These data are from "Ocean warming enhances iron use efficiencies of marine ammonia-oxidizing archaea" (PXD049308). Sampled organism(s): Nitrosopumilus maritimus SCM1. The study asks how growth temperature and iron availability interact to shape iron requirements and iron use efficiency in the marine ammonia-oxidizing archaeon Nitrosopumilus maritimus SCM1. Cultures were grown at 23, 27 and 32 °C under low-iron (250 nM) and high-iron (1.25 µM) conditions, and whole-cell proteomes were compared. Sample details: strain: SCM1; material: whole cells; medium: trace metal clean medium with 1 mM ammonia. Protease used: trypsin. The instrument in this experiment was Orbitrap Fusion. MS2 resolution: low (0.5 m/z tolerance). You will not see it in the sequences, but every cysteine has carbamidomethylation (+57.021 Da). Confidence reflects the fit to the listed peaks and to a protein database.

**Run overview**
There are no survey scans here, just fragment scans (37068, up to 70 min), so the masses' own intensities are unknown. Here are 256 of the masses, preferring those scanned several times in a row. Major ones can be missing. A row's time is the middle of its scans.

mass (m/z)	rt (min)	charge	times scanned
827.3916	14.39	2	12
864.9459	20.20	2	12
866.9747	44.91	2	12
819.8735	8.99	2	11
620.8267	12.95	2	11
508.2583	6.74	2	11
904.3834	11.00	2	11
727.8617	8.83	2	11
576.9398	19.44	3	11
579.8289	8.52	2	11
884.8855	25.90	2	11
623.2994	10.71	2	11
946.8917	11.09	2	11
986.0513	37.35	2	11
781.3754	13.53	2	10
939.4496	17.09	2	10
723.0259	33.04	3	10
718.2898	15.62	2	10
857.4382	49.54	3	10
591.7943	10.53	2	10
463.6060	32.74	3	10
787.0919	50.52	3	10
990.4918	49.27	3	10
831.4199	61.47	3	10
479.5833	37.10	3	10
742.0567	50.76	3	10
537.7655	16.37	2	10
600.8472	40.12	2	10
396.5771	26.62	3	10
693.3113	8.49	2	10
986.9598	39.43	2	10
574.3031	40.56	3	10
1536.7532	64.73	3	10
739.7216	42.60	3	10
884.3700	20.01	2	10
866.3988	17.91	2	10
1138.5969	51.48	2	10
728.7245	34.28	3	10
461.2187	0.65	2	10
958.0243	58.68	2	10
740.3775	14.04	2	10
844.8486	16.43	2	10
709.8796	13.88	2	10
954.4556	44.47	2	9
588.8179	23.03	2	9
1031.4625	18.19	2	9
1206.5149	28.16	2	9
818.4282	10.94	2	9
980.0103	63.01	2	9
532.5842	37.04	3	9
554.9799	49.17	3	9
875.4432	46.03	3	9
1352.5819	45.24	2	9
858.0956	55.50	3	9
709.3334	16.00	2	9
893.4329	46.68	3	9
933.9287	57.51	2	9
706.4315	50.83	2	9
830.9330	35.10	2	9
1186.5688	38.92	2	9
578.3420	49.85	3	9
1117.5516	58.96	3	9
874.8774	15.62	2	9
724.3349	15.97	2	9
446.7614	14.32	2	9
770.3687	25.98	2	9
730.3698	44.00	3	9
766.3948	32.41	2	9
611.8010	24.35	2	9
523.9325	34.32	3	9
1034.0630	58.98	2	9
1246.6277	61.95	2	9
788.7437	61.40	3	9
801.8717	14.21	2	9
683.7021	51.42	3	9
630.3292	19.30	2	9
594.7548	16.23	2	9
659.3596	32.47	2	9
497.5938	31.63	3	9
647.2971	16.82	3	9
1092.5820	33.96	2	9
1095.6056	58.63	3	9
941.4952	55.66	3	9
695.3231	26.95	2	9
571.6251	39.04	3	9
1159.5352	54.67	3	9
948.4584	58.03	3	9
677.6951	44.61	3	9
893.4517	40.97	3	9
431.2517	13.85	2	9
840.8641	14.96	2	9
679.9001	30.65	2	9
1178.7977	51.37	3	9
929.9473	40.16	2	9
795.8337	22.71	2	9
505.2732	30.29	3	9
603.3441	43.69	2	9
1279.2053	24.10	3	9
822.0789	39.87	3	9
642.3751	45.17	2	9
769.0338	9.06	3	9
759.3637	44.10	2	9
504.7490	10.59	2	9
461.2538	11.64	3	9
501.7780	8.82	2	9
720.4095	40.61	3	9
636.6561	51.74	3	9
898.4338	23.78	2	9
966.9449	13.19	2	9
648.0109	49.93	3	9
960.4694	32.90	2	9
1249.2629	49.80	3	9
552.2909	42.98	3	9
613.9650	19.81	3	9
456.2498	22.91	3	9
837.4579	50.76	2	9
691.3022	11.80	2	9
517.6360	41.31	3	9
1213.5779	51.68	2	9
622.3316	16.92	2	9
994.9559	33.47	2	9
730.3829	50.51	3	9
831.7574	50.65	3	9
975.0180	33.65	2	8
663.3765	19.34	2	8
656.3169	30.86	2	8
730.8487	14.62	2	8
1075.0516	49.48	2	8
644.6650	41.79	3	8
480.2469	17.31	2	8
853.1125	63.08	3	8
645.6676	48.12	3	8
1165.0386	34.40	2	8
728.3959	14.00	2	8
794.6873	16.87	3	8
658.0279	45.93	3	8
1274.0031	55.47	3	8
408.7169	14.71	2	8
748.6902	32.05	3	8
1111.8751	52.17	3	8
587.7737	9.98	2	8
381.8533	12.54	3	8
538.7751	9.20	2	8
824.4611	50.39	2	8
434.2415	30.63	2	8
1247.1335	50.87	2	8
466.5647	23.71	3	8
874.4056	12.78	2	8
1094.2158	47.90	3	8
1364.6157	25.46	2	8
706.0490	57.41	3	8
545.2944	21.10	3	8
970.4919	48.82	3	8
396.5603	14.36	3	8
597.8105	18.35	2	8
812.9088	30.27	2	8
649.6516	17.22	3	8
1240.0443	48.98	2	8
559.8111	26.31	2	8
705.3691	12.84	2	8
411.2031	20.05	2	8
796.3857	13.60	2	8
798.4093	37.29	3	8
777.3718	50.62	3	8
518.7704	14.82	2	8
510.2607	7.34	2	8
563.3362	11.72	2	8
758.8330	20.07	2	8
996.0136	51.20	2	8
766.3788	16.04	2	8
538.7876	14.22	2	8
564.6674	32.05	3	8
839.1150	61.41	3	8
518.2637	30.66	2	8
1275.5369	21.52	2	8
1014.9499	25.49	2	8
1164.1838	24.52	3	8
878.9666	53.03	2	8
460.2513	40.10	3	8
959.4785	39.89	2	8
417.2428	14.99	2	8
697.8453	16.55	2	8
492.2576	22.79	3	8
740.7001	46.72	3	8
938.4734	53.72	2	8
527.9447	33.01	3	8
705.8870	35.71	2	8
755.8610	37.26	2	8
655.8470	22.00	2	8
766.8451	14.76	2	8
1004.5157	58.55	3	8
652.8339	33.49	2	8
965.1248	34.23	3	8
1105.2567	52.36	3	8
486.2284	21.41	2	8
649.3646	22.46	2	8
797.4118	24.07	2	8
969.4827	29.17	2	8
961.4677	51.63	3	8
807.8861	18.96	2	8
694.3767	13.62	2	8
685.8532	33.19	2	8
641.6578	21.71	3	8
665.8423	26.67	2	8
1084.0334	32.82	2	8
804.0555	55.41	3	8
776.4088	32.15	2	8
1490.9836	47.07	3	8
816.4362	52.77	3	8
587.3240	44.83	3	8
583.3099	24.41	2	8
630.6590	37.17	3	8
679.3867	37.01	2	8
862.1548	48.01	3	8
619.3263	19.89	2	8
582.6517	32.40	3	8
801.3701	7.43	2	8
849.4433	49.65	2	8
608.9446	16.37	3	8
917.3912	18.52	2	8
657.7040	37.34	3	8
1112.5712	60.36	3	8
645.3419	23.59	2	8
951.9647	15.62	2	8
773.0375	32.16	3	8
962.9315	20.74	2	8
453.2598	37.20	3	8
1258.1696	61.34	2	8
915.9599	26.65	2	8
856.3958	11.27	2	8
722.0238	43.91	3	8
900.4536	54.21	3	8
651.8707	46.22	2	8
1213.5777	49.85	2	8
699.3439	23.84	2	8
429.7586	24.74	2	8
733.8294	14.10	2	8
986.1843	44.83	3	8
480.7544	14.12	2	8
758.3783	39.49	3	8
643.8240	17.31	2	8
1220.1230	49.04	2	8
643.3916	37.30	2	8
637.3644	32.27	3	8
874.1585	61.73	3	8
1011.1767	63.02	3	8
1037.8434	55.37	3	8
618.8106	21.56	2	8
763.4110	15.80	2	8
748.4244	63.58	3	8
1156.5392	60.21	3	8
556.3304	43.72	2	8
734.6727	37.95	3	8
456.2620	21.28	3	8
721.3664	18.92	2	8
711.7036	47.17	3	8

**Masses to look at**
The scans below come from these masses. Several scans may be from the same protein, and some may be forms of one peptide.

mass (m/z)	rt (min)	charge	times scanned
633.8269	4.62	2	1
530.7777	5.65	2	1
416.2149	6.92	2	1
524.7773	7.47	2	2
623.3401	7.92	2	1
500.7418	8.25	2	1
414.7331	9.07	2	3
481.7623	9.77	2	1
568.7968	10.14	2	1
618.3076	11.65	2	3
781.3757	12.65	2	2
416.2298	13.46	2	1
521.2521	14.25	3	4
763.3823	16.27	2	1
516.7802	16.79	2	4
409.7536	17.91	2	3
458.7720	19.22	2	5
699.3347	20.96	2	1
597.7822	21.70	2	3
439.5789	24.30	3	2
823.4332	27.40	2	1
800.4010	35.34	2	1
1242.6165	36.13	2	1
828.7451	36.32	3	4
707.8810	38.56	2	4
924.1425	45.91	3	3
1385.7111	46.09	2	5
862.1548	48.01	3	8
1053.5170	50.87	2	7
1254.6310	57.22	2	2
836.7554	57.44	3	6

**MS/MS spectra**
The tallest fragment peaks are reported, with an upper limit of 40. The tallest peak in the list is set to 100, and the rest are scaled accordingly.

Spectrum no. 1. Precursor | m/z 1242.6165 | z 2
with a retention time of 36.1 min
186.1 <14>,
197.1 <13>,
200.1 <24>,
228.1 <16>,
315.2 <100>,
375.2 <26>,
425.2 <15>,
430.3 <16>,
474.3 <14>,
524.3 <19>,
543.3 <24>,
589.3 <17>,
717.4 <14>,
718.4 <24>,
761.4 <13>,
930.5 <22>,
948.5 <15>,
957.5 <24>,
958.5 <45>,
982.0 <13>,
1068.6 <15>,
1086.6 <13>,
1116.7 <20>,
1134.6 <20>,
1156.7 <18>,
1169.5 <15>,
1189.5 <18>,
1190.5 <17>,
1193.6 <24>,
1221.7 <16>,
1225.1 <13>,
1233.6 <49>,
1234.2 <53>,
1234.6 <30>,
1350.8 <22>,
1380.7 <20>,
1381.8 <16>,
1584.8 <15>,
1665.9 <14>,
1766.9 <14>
Call: VPVIDGHTESVFVETSEDIDPAK (very high, 99%)
Ions assigned: 315.2 y3 | 430.3 y4 | 543.3 y5 | 1350.8 y12 | 1665.9 y15 | 1766.9 y16 | 197.1 b2 | 524.3 b5 | 718.4 b7 | 948.5 b9 | 1134.6 b11 | 1380.7 b13 | 1169.5 b22++ | 200.1 y2-H2O | 957.5 y9-H2O | 930.5 b9-H2O | 1116.7 b11-H2O | 1233.6 p-H2O++ | 1381.8 b13 13C

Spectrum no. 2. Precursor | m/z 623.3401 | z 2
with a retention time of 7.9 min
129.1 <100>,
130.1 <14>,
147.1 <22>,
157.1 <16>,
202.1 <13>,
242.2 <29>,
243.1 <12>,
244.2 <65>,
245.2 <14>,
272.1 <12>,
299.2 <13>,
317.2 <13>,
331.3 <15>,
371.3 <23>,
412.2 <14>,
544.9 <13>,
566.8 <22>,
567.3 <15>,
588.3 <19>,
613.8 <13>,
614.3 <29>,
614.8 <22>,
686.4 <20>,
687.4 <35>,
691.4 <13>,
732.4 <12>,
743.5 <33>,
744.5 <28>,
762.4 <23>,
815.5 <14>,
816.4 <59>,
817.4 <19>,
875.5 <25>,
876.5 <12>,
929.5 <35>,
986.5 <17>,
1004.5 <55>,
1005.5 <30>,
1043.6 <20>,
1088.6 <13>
Call: LKELANVDESK (very high, 99%)
Ions assigned: 147.1 y1 | 691.4 y6 | 762.4 y7 | 875.5 y8 | 1004.5 y9 | 566.8 y10++ | 242.2 b2 | 371.3 b3 | 129.1 y1-H2O | 986.5 y9-H2O | 614.3 p-H2O++ | 876.5 y8 13C | 1005.5 y9 13C

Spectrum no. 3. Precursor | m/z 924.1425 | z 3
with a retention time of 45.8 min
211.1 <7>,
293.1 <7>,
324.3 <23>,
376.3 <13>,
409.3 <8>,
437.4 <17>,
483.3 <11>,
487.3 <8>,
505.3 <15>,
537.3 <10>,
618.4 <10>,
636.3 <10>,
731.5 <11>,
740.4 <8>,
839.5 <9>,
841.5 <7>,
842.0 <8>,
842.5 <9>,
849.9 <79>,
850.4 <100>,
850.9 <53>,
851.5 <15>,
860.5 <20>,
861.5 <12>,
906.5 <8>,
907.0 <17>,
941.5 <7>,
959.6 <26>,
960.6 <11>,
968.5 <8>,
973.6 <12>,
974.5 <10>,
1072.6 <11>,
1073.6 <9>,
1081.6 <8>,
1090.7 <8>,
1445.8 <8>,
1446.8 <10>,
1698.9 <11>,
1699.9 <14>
Call: YEEDVPILIPGVNDEQVELIETQK (high, 90%)
Ions assigned: 376.3 y3 | 505.3 y4 | 618.4 y5 | 731.5 y6 | 860.5 y7 | 959.6 y8 | 1445.8 y12 | 1698.9 y15 | 849.9 y15++ | 293.1 b2 | 537.3 b4 | 636.3 b5 | 1072.6 b9 | 487.3 y4-H2O | 842.5 b15++ or y7-H2O | 861.5 y7 13C | 960.6 y8 13C | 1073.6 b9 13C | 1699.9 y15 13C

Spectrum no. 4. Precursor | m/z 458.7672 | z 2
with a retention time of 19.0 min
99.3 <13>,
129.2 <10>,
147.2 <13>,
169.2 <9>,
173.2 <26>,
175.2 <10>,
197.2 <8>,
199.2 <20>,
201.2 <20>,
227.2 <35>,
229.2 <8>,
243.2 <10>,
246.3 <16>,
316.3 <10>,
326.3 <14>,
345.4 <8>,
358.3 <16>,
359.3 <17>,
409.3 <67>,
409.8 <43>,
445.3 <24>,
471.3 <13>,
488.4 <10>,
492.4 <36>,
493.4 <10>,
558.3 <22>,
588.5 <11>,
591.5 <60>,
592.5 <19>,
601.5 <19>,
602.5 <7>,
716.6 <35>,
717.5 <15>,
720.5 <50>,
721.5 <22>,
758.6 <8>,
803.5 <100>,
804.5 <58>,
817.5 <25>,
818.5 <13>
Call: VPEVFVAR (very high, 99%)
Ions assigned: 175.2 y1 | 246.3 y2 | 345.4 y3 | 492.4 y4 | 591.5 y5 | 720.5 y6 | 817.5 y7 | 409.3 y7++ | 197.2 b2 | 326.3 b3 | 229.2 y2-NH3 | 169.2 a2 | 493.4 y4 13C | 592.5 y5 13C | 721.5 y6 13C | 818.5 y7 13C

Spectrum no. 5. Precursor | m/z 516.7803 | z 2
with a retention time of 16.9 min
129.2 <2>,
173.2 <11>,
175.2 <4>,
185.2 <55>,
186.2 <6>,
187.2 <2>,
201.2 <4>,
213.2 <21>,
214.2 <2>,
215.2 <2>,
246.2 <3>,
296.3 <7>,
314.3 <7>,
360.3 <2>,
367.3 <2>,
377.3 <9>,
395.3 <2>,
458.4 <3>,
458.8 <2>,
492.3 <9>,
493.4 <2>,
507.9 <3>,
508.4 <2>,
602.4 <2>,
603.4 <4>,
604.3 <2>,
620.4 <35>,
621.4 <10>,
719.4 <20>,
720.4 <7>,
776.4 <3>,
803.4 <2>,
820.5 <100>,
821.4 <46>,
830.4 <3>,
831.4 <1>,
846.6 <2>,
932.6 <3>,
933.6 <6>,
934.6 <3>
Call: VITVQDMAR (very high, 99%)
Ions assigned: 175.2 y1 | 246.2 y2 | 377.3 y3 | 492.3 y4 | 620.4 y5 | 719.4 y6 | 820.5 y7 | 933.6 y8 | 213.2 b2 | 314.3 b3 | 603.4 y5-NH3 | 803.4 y7-NH3 | 458.4 y8-H2O++ | 296.3 b3-H2O | 395.3 b4-H2O | 185.2 a2 | 830.4 a8 | 507.9 p-H2O++ | 493.4 y4 13C | 604.3 y5-NH3 13C | 621.4 y5 13C | 720.4 y6 13C | 821.4 y7 13C | 934.6 y8 13C

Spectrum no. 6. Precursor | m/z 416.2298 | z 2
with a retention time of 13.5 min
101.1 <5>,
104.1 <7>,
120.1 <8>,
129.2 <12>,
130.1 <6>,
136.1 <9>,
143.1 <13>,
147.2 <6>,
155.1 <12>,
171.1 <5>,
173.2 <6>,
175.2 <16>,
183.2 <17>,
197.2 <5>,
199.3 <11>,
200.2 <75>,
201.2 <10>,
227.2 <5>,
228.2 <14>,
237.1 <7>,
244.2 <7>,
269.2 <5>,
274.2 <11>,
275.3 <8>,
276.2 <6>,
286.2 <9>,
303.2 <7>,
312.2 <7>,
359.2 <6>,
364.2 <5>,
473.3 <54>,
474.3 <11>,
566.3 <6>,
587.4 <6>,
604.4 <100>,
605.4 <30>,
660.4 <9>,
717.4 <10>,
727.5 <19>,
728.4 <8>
Call: NLMGIQR (very high, 99%)
Ions assigned: 175.2 y1 | 303.2 y2 | 473.3 y4 | 237.1 y4++ | 604.4 y5 | 717.4 y6 | 228.2 b2 | 359.2 b3 | 286.2 y2-NH3 | 587.4 y5-NH3 | 200.2 a2 | 104.1 imm M | 474.3 y4 13C | 605.4 y5 13C

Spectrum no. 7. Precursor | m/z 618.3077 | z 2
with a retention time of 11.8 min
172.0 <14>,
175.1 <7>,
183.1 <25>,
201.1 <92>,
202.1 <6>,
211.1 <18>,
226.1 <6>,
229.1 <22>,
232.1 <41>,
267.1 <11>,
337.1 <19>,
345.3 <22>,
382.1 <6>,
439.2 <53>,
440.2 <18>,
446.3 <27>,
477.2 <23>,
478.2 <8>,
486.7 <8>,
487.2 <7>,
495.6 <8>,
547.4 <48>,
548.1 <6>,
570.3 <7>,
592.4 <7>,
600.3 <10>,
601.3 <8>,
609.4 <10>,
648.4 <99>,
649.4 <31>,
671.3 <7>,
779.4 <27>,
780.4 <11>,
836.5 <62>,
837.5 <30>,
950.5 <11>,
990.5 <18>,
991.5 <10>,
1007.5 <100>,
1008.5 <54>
Call: EVGNGMTTTIGR (very high, 99%)
Ions assigned: 175.1 y1 | 232.1 y2 | 345.3 y3 | 446.3 y4 | 547.4 y5 | 648.4 y6 | 779.4 y7 | 836.5 y8 | 950.5 y9 | 1007.5 y10 | 229.1 b2 | 990.5 y10-NH3 | 211.1 b2-H2O | 382.1 b4-H2O | 439.2 b5-H2O | 570.3 b6-H2O | 671.3 b7-H2O | 201.1 a2 | 609.4 p-H2O++ | 649.4 y6 13C | 780.4 y7 13C | 837.5 y8 13C | 991.5 y10-NH3 13C | 1008.5 y10 13C

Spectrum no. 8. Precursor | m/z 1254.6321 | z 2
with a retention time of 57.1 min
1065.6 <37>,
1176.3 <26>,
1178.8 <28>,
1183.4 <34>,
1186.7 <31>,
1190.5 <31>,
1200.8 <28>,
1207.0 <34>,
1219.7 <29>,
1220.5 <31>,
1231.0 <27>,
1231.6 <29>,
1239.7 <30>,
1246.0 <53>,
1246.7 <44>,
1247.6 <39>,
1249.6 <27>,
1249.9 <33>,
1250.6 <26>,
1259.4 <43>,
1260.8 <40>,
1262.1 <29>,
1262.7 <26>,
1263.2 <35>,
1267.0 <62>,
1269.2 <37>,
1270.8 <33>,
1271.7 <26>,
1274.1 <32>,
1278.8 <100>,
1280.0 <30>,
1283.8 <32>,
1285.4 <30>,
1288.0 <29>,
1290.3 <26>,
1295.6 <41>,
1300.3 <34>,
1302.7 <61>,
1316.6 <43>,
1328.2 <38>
Call: SIDELDTSQLDLIFSAVESQAAR (low, 60%) or something unlisted (low, 40%)
Ions assigned: 1065.6 y10 | 1178.8 y11 | 1246.0 p-H2O++

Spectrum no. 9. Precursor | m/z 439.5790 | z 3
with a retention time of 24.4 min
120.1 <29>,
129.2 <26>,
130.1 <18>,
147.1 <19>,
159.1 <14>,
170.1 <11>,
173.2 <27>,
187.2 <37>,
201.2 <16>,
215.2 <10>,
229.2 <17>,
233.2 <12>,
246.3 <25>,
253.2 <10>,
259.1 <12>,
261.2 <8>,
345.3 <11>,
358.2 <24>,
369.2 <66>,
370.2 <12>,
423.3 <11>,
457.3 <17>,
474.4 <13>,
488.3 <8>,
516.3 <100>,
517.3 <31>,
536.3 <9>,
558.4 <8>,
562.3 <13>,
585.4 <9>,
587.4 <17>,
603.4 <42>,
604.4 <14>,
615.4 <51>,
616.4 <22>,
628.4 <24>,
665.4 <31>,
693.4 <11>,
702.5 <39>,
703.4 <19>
Call: RPDFVVEEVVK (very high, 99%)
Ions assigned: 147.1 y1 | 246.3 y2 | 345.3 y3 | 173.2 y3++ | 474.4 y4 | 603.4 y5 | 702.5 y6 | 369.2 b3 | 516.3 b4 | 615.4 b5 | 536.3 b9++ | 229.2 y2-NH3 | 457.3 y4-NH3 | 488.3 a4 | 129.2 a1 or y1-H2O | 120.1 imm F | 370.2 b3 13C | 517.3 b4 13C | 604.4 y5 13C | 616.4 b5 13C | 703.4 y6 13C

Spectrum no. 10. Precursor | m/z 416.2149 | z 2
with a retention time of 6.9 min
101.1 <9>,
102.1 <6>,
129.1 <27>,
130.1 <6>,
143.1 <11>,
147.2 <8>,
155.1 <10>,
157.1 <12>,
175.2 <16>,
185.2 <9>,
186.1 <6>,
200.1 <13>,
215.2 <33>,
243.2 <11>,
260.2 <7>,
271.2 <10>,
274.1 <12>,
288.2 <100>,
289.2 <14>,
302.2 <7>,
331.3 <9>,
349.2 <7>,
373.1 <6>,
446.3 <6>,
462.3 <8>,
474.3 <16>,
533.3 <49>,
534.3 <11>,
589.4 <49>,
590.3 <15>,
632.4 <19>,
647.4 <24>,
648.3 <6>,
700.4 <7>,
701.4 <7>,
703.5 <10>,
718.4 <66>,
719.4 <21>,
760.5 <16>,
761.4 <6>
Call: IEDADIR (very high, 99%)
Ions assigned: 175.2 y1 | 288.2 y2 | 474.3 y4 | 589.4 y5 | 718.4 y6 | 243.2 b2 | 157.1 y1-H2O | 271.2 y2-NH3 | 700.4 y6-H2O | 215.2 a2 | 590.3 y5 13C | 719.4 y6 13C

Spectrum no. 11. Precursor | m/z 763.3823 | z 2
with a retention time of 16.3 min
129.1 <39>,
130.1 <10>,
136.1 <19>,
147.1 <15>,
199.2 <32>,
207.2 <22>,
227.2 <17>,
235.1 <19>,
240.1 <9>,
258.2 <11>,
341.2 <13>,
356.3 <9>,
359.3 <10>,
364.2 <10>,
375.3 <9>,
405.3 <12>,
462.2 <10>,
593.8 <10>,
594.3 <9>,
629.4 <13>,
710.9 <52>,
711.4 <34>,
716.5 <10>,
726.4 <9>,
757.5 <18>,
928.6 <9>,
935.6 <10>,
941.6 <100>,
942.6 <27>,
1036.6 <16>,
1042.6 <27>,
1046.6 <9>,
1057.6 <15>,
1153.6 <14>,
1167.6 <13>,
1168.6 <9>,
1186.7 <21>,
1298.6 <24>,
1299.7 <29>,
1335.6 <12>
Call: KVMMTSMQAISGGGK (high, 90%)
Ions assigned: 147.1 y1 | 405.3 y5 | 935.6 y10 | 1036.6 y11 | 1167.6 y12 | 1298.6 y13 | 359.3 b3 | 129.1 y1-H2O | 341.2 b3-H2O | 462.2 a4 | 1168.6 y12 13C

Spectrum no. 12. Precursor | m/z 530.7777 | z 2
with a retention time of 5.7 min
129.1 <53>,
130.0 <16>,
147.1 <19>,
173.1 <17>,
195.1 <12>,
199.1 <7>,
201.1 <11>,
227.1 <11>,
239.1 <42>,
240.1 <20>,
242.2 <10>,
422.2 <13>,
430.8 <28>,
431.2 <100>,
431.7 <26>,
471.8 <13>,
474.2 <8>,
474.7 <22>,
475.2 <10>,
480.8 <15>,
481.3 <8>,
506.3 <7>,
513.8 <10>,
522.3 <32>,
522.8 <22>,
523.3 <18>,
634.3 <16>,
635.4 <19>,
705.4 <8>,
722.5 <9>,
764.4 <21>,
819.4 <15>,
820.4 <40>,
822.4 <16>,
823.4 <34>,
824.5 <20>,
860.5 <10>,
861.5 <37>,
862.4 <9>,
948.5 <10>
Call: THTTCVTIK (low, 40%) or something unlisted (low, 60%)
Ions assigned: 147.1 y1 | 822.4 y7 | 239.1 b2 | 129.1 y1-H2O | 242.2 y2-H2O

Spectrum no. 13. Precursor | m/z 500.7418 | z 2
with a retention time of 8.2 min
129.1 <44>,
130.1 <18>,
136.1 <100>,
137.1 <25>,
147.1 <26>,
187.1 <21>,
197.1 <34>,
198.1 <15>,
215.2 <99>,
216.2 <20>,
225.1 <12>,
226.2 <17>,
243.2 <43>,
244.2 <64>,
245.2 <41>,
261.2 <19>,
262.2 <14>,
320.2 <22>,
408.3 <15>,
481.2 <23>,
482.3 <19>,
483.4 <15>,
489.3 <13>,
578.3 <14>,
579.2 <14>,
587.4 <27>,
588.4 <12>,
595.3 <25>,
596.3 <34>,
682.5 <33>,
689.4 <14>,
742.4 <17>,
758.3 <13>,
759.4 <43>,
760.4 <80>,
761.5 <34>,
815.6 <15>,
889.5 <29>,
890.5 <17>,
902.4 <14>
Call: ELYNGYNK (very high, 99%)
Ions assigned: 147.1 y1 | 261.2 y2 | 481.2 y4 | 595.3 y5 | 758.3 y6 | 243.2 b2 | 129.1 y1-H2O | 244.2 y2-NH3 | 578.3 y5-NH3 | 225.1 b2-H2O | 226.2 b2-NH3 | 215.2 a2 | 136.1 imm Y

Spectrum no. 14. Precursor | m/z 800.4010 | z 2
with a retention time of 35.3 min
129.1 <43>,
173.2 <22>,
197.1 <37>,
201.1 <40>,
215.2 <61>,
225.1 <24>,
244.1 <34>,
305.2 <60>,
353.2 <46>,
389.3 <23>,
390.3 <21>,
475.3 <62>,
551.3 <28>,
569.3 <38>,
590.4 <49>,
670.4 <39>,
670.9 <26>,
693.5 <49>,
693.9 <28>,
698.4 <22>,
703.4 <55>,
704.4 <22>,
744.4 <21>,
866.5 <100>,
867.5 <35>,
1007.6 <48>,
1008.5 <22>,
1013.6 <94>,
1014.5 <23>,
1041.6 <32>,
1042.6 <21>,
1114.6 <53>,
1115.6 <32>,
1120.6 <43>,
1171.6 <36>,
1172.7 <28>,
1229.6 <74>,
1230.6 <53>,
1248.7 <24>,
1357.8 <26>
Call: ELQDTFYLDGISAK (very high, 99%)
Ions assigned: 305.2 y3 | 475.3 y5 | 590.4 y6 | 703.4 y7 | 866.5 y8 | 1013.6 y9 | 1114.6 y10 | 1229.6 y11 | 1357.8 y12 | 129.1 y1-H2O | 225.1 b2-H2O | 353.2 b3-H2O | 569.3 b5-H2O | 215.2 a2 | 704.4 y7 13C | 867.5 y8 13C | 1014.5 y9 13C | 1115.6 y10 13C | 1230.6 y11 13C

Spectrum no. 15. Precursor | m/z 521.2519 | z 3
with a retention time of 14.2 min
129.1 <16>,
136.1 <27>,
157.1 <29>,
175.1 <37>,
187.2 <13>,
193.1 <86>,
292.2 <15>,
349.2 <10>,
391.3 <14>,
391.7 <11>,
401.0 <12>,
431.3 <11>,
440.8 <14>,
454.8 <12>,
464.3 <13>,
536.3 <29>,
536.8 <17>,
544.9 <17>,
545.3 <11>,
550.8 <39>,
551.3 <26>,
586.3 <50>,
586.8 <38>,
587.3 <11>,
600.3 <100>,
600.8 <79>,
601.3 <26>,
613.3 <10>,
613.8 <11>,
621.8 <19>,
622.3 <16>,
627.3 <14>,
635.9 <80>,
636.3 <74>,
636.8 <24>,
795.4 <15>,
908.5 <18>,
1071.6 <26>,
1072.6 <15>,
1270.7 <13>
Call: VGGYSGHHLYQAVSS (very high, 99%)
Ions assigned: 193.1 y2 | 292.2 y3 | 157.1 b2 | 464.3 b5 | 795.4 b8 | 908.5 b9 | 454.8 b9++ | 1071.6 b10 | 536.3 b10++ | 600.3 b11++ | 401.0 b11+++ | 1270.7 b12 | 635.9 b12++ | 175.1 y2-H2O | 129.1 a2 | 349.2 a4 | 136.1 imm Y | 1072.6 b10 13C

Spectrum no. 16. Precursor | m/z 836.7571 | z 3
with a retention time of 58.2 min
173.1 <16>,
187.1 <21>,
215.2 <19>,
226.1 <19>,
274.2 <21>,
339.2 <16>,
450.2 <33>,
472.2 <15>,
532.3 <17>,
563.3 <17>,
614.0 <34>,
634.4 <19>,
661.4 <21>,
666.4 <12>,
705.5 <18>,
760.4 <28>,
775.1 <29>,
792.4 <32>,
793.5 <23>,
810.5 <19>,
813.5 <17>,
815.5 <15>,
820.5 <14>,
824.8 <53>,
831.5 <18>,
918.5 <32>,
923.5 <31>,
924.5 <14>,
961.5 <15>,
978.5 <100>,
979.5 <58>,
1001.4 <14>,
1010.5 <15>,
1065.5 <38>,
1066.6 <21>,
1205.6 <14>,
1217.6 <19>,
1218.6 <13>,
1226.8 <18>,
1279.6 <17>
Call: SIDELDTSQLDLIFSAVESQAAR (high, 90%) or TLEQPQLISYENLGESAAISSEK as its M+1 isotope (very low, 5%)
Ions assigned (top candidate): 532.3 y5 | 661.4 y6 | 760.4 y7 | 831.5 y8 | 918.5 y9 | 1065.5 y10 | 824.8 y15++ | 1217.6 b11 | 813.5 y8-H2O | 815.5 y15-H2O++ | 173.1 a2 | 1066.6 y10 13C | 1218.6 b11 13C

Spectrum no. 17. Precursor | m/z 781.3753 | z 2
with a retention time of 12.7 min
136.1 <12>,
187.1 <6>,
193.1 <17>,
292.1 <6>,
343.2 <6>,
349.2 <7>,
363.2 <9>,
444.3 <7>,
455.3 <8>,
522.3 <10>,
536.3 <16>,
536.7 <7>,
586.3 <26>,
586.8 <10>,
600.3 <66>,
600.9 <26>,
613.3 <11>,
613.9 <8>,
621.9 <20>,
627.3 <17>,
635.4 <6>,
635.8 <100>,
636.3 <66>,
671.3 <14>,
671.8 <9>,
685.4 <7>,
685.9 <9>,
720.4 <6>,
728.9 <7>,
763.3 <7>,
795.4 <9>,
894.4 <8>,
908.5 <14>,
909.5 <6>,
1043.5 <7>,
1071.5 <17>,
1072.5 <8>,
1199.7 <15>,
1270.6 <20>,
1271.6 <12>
The same neutral mass as scan 15, in a different charge state. Shared peaks include that scan's b9, b10, b10++, b11++, b12, b12++, y2 and y3.
Call: VGGYSGHHLYQAVSS (very high, 99%)
Ions assigned: 193.1 y2 | 292.1 y3 | 363.2 y4 | 795.4 b8 | 908.5 b9 | 1071.5 b10 | 536.3 b10++ | 1199.7 b11 | 600.3 b11++ | 1270.6 b12 | 635.8 b12++ | 685.4 b13++ | 728.9 b14++ | 349.2 a4 | 1043.5 a10 | 136.1 imm Y | 909.5 b9 13C | 1072.5 b10 13C | 1271.6 b12 13C

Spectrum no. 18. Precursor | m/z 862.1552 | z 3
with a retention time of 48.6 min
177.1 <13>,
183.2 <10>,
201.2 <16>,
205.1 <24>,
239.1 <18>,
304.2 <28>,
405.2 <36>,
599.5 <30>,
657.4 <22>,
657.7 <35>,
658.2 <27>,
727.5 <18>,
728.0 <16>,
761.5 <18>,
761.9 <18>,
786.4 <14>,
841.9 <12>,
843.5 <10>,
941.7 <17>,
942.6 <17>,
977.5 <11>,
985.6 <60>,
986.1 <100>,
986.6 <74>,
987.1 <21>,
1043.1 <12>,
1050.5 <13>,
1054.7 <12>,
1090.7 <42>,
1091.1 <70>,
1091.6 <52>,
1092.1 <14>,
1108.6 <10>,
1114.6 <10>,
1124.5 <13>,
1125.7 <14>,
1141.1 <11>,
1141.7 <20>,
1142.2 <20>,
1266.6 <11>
Call: GFVTPLPNCTTTGLAITLKPLLEK (high, 90%)
Ions assigned: 599.5 y5 | 727.5 y6 | 941.7 y8 | 1054.7 y9 | 1125.7 y10 | 985.6 y18++ | 657.7 y18+++ | 1090.7 y20++ | 1141.1 y21++ | 761.5 y21+++ | 843.5 y23+++ | 205.1 b2 | 304.2 b3 | 405.2 b4 | 986.6 b9 | 1108.6 y10-NH3 | 177.1 a2

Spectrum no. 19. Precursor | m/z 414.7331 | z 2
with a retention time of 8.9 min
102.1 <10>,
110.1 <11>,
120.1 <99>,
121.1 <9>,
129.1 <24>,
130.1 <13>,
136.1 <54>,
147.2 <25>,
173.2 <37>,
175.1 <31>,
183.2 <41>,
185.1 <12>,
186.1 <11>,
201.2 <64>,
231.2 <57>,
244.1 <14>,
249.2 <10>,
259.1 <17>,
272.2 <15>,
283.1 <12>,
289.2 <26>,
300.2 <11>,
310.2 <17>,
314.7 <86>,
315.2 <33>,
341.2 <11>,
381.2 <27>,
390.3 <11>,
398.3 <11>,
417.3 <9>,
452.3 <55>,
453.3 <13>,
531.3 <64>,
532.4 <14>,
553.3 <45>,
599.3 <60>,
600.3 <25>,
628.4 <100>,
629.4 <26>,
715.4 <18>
Call: LSPDQIR (very high, 98%)
Ions assigned: 175.1 y1 | 531.3 y4 | 628.4 y5 | 314.7 y5++ | 715.4 y6 | 201.2 b2 | 398.3 y3-H2O | 183.2 b2-H2O | 173.2 a2 | 532.4 y4 13C | 629.4 y5 13C

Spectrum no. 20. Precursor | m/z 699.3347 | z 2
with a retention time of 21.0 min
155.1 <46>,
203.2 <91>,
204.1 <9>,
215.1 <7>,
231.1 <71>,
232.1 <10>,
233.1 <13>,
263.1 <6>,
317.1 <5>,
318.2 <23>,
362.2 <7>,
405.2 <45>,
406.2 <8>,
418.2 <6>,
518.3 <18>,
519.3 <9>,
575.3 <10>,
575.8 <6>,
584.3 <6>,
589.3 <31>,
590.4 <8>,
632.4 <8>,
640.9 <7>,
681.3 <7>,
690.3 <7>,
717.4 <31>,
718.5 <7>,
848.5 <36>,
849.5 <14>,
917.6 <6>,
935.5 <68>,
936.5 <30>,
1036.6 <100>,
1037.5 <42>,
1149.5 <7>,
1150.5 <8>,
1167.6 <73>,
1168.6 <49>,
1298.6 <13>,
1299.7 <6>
Relative to scan 11, this peptide measures about 128.10 Da lighter. Shared peaks include that scan's y5, y10, y11, y12 and y13. Shifted by that mass: scan 11's b3 to 231.1 (b2 here).
Call: VMMTSMQAISGGGK (very high, 99%)
Ions assigned: 318.2 y4 | 405.2 y5 | 518.3 y6 | 589.3 y7 | 717.4 y8 | 848.5 y9 | 935.5 y10 | 1036.6 y11 | 1167.6 y12 | 584.3 y12++ | 1298.6 y13 | 231.1 b2 | 362.2 b3 | 681.3 b6 | 917.6 y10-H2O | 1149.5 y12-H2O | 1150.5 y12-NH3 | 575.3 y12-H2O++ | 640.9 y13-H2O++ | 203.2 a2 | 690.3 p-H2O++ | 406.2 y5 13C | 590.4 y7 13C | 718.5 y8 13C | 849.5 y9 13C | 936.5 y10 13C | 1037.5 y11 13C | 1168.6 y12 13C | 1299.7 y13 13C

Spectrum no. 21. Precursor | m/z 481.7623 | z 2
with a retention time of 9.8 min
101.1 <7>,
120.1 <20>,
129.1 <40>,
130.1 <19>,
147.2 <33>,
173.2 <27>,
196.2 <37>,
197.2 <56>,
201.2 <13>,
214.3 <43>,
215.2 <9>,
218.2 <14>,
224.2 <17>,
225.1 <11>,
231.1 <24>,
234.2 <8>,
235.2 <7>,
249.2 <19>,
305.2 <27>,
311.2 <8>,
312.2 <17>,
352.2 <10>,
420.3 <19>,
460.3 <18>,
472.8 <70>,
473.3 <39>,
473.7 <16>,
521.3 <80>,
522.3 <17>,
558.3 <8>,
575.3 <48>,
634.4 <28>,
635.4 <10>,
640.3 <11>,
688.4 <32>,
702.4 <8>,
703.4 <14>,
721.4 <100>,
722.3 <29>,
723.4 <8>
Call: QISLTDSAK (very high, 99%)
Ions assigned: 147.2 y1 | 218.2 y2 | 305.2 y3 | 420.3 y4 | 521.3 y5 | 634.4 y6 | 721.4 y7 | 129.1 y1-H2O | 201.2 y2-NH3 | 703.4 y7-H2O | 224.2 b2-H2O | 311.2 b3-H2O | 312.2 b3-NH3 | 640.3 b6-H2O | 101.1 a1 | 214.3 a2 | 472.8 p-H2O++ | 522.3 y5 13C | 635.4 y6 13C | 722.3 y7 13C

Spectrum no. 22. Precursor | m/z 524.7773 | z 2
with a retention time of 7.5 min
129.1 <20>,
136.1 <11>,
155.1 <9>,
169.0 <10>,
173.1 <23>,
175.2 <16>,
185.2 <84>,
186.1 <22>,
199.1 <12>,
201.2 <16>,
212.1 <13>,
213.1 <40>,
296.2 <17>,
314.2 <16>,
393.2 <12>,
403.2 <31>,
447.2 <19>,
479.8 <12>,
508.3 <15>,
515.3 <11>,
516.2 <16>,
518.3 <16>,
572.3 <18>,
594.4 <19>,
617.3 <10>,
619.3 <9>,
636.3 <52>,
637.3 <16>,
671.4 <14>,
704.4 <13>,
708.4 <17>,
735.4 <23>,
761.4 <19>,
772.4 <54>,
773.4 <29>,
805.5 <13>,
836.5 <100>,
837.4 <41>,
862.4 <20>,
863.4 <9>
Compared with scan 5, the neutral mass is about 15.99 Da heavier. The peaks in common include that scan's b2, b3 and y1. Shifted by that mass: scan 5's y3 to 393.2, y4 to 508.3, y5 to 636.3, y6 to 735.4, y7 to 836.5.
Call: VITVQDM(ox)AR (very high, 99%)
Ions assigned: 175.2 y1 | 393.2 y3 | 508.3 y4 | 636.3 y5 | 735.4 y6 | 836.5 y7 | 213.1 b2 | 314.2 b3 | 619.3 y5-NH3 | 296.2 b3-H2O | 185.2 a2 | 637.3 y5 13C | 837.4 y7 13C

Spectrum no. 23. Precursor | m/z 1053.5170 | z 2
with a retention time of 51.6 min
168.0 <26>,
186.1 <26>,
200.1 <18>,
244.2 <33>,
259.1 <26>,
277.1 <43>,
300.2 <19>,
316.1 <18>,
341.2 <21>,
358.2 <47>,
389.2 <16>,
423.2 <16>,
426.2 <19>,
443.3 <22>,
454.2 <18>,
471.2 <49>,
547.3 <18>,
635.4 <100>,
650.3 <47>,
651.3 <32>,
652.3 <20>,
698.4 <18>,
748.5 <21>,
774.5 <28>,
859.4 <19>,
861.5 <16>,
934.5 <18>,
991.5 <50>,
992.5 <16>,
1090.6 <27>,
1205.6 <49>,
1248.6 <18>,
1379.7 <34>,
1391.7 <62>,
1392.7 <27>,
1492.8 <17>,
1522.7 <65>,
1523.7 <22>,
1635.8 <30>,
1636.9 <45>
Call: NEGGIIMWDVGGEIPDYIK (very high, 99%)
Ions assigned: 423.2 y3 | 635.4 y5 | 748.5 y6 | 934.5 y8 | 991.5 y9 | 1090.6 y10 | 1205.6 y11 | 1391.7 y12 | 1522.7 y13 | 1635.8 y14 | 244.2 b2 | 358.2 b4 | 471.2 b5 | 859.4 y7-H2O | 341.2 b4-NH3 | 454.2 b5-NH3 | 698.4 b7-NH3 | 443.3 a5 | 992.5 y9 13C | 1392.7 y12 13C | 1523.7 y13 13C

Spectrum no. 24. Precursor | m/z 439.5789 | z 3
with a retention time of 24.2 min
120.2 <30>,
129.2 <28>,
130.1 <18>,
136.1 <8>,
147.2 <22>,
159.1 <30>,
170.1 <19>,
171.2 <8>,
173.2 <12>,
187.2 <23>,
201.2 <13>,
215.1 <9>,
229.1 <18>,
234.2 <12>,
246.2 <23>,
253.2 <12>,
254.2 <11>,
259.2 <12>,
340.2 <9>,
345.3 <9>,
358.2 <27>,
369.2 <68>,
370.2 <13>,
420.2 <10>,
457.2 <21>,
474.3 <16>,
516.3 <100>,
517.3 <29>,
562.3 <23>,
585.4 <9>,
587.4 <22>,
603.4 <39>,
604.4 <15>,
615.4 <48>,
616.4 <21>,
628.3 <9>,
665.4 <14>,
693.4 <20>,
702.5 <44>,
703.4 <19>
The same precursor as scan 9 and at about the same time. The peaks in common include that scan's b5, y1, y2, y3, y3++, y4, y5 and y6.
Call: RPDFVVEEVVK (very high, 99%)
Ions assigned: 147.2 y1 | 246.2 y2 | 345.3 y3 | 173.2 y3++ | 474.3 y4 | 603.4 y5 | 702.5 y6 | 369.2 b3 | 516.3 b4 | 615.4 b5 | 129.2 a1 or y1-H2O | 120.2 imm F | 370.2 b3 13C | 517.3 b4 13C | 604.4 y5 13C | 616.4 b5 13C | 703.4 y6 13C

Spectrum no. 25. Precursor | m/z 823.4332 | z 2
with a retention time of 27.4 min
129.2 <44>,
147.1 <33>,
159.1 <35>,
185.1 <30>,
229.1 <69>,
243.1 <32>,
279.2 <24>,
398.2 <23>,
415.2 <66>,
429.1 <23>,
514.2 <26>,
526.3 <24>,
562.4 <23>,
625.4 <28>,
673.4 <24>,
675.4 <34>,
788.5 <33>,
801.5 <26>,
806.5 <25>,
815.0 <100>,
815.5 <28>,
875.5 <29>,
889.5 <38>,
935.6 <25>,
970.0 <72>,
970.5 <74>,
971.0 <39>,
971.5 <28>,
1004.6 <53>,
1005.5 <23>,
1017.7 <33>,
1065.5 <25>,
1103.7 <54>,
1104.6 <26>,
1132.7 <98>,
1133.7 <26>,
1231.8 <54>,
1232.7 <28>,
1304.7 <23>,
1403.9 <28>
Call: no confident match

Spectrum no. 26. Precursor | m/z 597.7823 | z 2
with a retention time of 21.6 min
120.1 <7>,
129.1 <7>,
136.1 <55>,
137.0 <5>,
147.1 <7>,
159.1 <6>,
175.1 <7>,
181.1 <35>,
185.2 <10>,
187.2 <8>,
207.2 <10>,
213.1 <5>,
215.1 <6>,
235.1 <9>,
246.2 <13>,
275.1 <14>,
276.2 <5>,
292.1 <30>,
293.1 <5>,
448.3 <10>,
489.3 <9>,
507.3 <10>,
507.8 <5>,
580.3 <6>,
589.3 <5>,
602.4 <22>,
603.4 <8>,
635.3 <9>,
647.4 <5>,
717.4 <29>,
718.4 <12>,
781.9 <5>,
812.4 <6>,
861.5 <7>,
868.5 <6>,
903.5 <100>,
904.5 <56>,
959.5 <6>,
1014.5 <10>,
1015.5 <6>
Call: YQWDINEAR (very high, 99%)
Ions assigned: 175.1 y1 | 246.2 y2 | 489.3 y4 | 602.4 y5 | 717.4 y6 | 903.5 y7 | 292.1 b2 | 1014.5 y8-NH3 | 507.3 y8-H2O++ | 275.1 b2-NH3 | 159.1 imm W | 603.4 y5 13C | 718.4 y6 13C | 904.5 y7 13C | 1015.5 y8-NH3 13C

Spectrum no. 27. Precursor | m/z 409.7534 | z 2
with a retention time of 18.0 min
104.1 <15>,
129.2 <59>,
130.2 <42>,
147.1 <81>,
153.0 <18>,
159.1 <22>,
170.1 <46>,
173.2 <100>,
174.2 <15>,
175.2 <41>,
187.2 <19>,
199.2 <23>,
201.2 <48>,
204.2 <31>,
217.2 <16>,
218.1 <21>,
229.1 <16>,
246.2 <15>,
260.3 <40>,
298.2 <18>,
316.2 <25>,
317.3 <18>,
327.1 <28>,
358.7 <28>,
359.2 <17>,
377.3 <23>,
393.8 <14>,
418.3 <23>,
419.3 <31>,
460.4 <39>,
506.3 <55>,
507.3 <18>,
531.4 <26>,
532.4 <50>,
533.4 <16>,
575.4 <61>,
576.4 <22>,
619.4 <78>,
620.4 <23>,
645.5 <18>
Call: SSIITLGK (very high, 99%)
Ions assigned: 204.2 y2 | 317.3 y3 | 418.3 y4 | 531.4 y5 | 175.2 b2 | 129.2 y1-H2O | 260.3 a3 | 147.1 y1 or a2

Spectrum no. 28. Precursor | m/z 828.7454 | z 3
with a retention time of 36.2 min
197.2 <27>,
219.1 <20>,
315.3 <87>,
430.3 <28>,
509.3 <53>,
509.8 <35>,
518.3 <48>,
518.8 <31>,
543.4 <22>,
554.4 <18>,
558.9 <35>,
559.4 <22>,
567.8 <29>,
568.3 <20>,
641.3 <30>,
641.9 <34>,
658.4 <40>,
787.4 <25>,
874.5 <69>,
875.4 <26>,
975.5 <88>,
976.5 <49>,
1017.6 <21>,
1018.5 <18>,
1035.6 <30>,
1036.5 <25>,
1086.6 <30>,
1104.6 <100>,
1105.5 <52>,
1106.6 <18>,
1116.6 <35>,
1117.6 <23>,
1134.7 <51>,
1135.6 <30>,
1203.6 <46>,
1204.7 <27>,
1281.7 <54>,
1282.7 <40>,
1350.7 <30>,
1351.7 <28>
Same neutral mass as scan 1, at another charge and at about the same time. Shared peaks include that scan's b2, y3, y4, y5 and y12.
Call: VPVIDGHTESVFVETSEDIDPAK (very high, 99%)
Ions assigned: 315.3 y3 | 430.3 y4 | 543.4 y5 | 658.4 y6 | 787.4 y7 | 874.5 y8 | 975.5 y9 | 1104.6 y10 | 1203.6 y11 | 1350.7 y12 | 197.2 b2 | 1035.6 b10 | 518.3 b10++ | 567.8 b11++ | 1281.7 b12 | 1017.6 b10-H2O | 1116.6 b11-H2O | 558.9 b11-H2O++ | 641.3 b12++ or y6-NH3 | 875.4 y8 13C | 976.5 y9 13C | 1036.5 b10 13C | 1105.5 y10 13C | 1117.6 b11-H2O 13C | 1204.7 y11 13C | 1282.7 b12 13C | 1351.7 y12 13C

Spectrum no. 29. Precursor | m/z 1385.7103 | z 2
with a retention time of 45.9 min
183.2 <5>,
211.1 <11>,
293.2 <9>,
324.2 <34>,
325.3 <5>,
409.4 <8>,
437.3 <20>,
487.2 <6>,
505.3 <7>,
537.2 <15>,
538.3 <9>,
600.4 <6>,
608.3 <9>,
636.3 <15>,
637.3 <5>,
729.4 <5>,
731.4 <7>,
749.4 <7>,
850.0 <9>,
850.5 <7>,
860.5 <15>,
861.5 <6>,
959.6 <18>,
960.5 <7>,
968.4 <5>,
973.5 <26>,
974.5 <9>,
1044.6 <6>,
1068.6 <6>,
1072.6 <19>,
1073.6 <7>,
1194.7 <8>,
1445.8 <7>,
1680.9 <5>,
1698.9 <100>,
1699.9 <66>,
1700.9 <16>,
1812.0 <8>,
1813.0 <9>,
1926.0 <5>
Same neutral mass as scan 3, in a different charge state and at about the same time. Recurring here: scan 3's b5, b9, y4, y6, y7, y12, y15 and y15++.
Call: YEEDVPILIPGVNDEQVELIETQK (high, 90%)
Ions assigned: 505.3 y4 | 731.4 y6 | 860.5 y7 | 1445.8 y12 | 1698.9 y15 | 850.0 y15++ | 293.2 b2 | 537.2 b4 | 636.3 b5 | 1072.6 b9 | 487.2 y4-H2O | 600.4 y5-H2O | 1680.9 y15-H2O | 608.3 a5 | 1044.6 a9 | 959.6 y8 or b8 | 637.3 b5 13C | 861.5 y7 13C | 1073.6 b9 13C | 1699.9 y15 13C

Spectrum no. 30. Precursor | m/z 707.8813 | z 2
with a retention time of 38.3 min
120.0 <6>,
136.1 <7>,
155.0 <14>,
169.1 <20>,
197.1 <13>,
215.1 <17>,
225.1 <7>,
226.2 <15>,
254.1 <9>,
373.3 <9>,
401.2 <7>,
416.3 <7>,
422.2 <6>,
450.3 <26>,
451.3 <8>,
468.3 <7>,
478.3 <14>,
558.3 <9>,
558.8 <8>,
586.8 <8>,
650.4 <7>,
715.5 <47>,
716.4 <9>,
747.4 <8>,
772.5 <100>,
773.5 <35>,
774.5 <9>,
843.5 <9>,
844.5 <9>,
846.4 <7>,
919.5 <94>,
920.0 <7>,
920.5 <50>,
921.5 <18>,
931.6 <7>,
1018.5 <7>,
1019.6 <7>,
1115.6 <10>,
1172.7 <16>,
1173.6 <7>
Call: ELGPVFGPAMGLAR (very high, 99%)
Ions assigned: 416.3 y4 | 715.5 y7 | 772.5 y8 | 919.5 y9 | 1018.5 y10 | 1115.6 y11 | 558.3 y11++ | 1172.7 y12 | 586.8 y12++ | 225.1 b2-H2O | 226.2 b2-NH3 | 478.3 b5-H2O | 215.1 a2 | 468.3 a5 | 120.0 imm F | 716.4 y7 13C | 773.5 y8 13C | 1173.6 y12 13C

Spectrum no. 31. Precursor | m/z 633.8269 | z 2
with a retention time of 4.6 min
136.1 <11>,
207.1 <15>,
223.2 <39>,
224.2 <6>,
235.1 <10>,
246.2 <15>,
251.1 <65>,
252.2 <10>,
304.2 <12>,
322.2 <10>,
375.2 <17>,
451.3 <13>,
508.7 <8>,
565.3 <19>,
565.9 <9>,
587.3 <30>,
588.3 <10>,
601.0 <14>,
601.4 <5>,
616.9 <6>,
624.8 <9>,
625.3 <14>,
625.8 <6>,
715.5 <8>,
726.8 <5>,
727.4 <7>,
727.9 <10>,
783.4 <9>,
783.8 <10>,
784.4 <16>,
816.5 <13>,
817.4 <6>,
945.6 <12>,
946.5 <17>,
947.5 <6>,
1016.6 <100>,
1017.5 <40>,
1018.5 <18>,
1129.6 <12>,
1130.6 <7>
Call: HLAETKPDEAR (very high, 99%)
Ions assigned: 246.2 y2 | 375.2 y3 | 587.3 y5 | 715.5 y6 | 816.5 y7 | 945.6 y8 | 1016.6 y9 | 508.7 y9++ | 1129.6 y10 | 565.3 y10++ | 251.1 b2 | 322.2 b3 | 451.3 b4 | 304.2 b3-H2O | 223.2 a2 | 624.8 p-H2O++ | 588.3 y5 13C | 817.4 y7 13C | 1017.5 y9 13C | 1130.6 y10 13C

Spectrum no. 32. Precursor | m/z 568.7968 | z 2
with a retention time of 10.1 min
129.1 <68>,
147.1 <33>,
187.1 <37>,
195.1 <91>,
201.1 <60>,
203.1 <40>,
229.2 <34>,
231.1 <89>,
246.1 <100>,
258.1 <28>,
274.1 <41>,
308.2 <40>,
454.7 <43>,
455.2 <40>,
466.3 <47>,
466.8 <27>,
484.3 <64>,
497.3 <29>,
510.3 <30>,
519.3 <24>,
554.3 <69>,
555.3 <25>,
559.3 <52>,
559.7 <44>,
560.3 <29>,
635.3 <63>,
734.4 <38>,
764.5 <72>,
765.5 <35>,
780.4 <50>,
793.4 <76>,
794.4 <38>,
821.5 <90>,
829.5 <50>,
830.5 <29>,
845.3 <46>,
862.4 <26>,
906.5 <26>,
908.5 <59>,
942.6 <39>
Call: VEKEELFDK (very high, 99%)
Ions assigned: 147.1 y1 | 780.4 y6 | 908.5 y7 | 454.7 y7++ | 519.3 y8++ | 229.2 b2 | 129.1 y1-H2O | 201.1 a2 | 559.7 p-H2O++

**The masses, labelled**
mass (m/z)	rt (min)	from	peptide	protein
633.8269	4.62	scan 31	HLAETKPDEAR	phenylalanine--tRNA ligase (A9A4T1)
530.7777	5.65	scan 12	THTTCVTIK (only a guess)	phenylalanine--tRNA ligase (A9A4T1), if the peptide is right
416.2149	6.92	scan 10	IEDADIR	aspartate-semialdehyde dehydrogenase (A9A604)
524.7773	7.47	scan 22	VITVQDM(ox)AR	Small subunit ribosomal protein S25e (A9A2B5)
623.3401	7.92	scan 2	LKELANVDESK	phenylalanine--tRNA ligase (A9A4T1)
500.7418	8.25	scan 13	ELYNGYNK	aspartate-semialdehyde dehydrogenase (A9A604)
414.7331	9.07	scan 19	LSPDQIR	phenylalanine--tRNA ligase (A9A4T1)
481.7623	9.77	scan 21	QISLTDSAK	phenylalanine--tRNA ligase (A9A4T1)
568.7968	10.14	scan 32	VEKEELFDK	aspartate-semialdehyde dehydrogenase (A9A604)
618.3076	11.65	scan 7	EVGNGMTTTIGR	aspartate-semialdehyde dehydrogenase (A9A604)
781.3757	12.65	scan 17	VGGYSGHHLYQAVSS	Small subunit ribosomal protein S25e (A9A2B5)
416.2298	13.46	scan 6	NLMGIQR	phenylalanine--tRNA ligase (A9A4T1)
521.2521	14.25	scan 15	VGGYSGHHLYQAVSS	Small subunit ribosomal protein S25e (A9A2B5)
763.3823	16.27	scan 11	KVMMTSMQAISGGGK	aspartate-semialdehyde dehydrogenase (A9A604)
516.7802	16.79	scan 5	VITVQDMAR	Small subunit ribosomal protein S25e (A9A2B5)
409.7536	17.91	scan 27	SSIITLGK	phenylalanine--tRNA ligase (A9A4T1)
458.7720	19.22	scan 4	VPEVFVAR	phenylalanine--tRNA ligase (A9A4T1)
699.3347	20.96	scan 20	VMMTSMQAISGGGK	aspartate-semialdehyde dehydrogenase (A9A604)
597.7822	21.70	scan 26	YQWDINEAR	phenylalanine--tRNA ligase (A9A4T1)
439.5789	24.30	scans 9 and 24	RPDFVVEEVVK	phenylalanine--tRNA ligase (A9A4T1)
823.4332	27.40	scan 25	no label	-
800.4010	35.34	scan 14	ELQDTFYLDGISAK	phenylalanine--tRNA ligase (A9A4T1)
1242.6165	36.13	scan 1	VPVIDGHTESVFVETSEDIDPAK	aspartate-semialdehyde dehydrogenase (A9A604)
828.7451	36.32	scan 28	VPVIDGHTESVFVETSEDIDPAK	aspartate-semialdehyde dehydrogenase (A9A604)
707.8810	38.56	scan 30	ELGPVFGPAMGLAR	phenylalanine--tRNA ligase (A9A4T1)
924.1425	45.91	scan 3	YEEDVPILIPGVNDEQVELIETQK	aspartate-semialdehyde dehydrogenase (A9A604)
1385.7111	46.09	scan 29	YEEDVPILIPGVNDEQVELIETQK	aspartate-semialdehyde dehydrogenase (A9A604)
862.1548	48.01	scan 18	GFVTPLPNCTTTGLAITLKPLLEK	aspartate-semialdehyde dehydrogenase (A9A604)
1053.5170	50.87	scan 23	NEGGIIMWDVGGEIPDYIK	aspartate-semialdehyde dehydrogenase (A9A604)
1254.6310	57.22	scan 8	SIDELDTSQLDLIFSAVESQAAR (uncertain)	aspartate-semialdehyde dehydrogenase (A9A604), if the peptide is right
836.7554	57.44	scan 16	SIDELDTSQLDLIFSAVESQAAR	aspartate-semialdehyde dehydrogenase (A9A604)

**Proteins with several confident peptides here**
- Scans 1, 3, 7, 10, 11, 13, 16, 18, 20, 23, 28, 29 and 32: 11 peptides of aspartate-semialdehyde dehydrogenase (Nmar_1586, A9A604). These scans cover residues 51-69, 75-97, 118-141, 148-171, 176-190, 229-235, 243-265, 268-275 and 306-326 of its 358 residues. Scan 8 may belong here too.
- Scans 2, 4, 6, 9, 14, 19, 21, 24, 26, 27, 30 and 31: 11 peptides of phenylalanine--tRNA ligase (Nmar_1489, A9A4T1). These scans cover residues 34-40, 48-66, 97-110, 161-171, 174-182, 199-206, 254-267, 288-296, 311-321 and 358-364 of its 462 residues. Scan 12 may belong here too.
- Scans 5, 15, 17 and 22: 2 peptides of Small subunit ribosomal protein S25e (Nmar_0930, A9A2B5). These scans cover residues 56-64 and 89-103 of its 103 residues.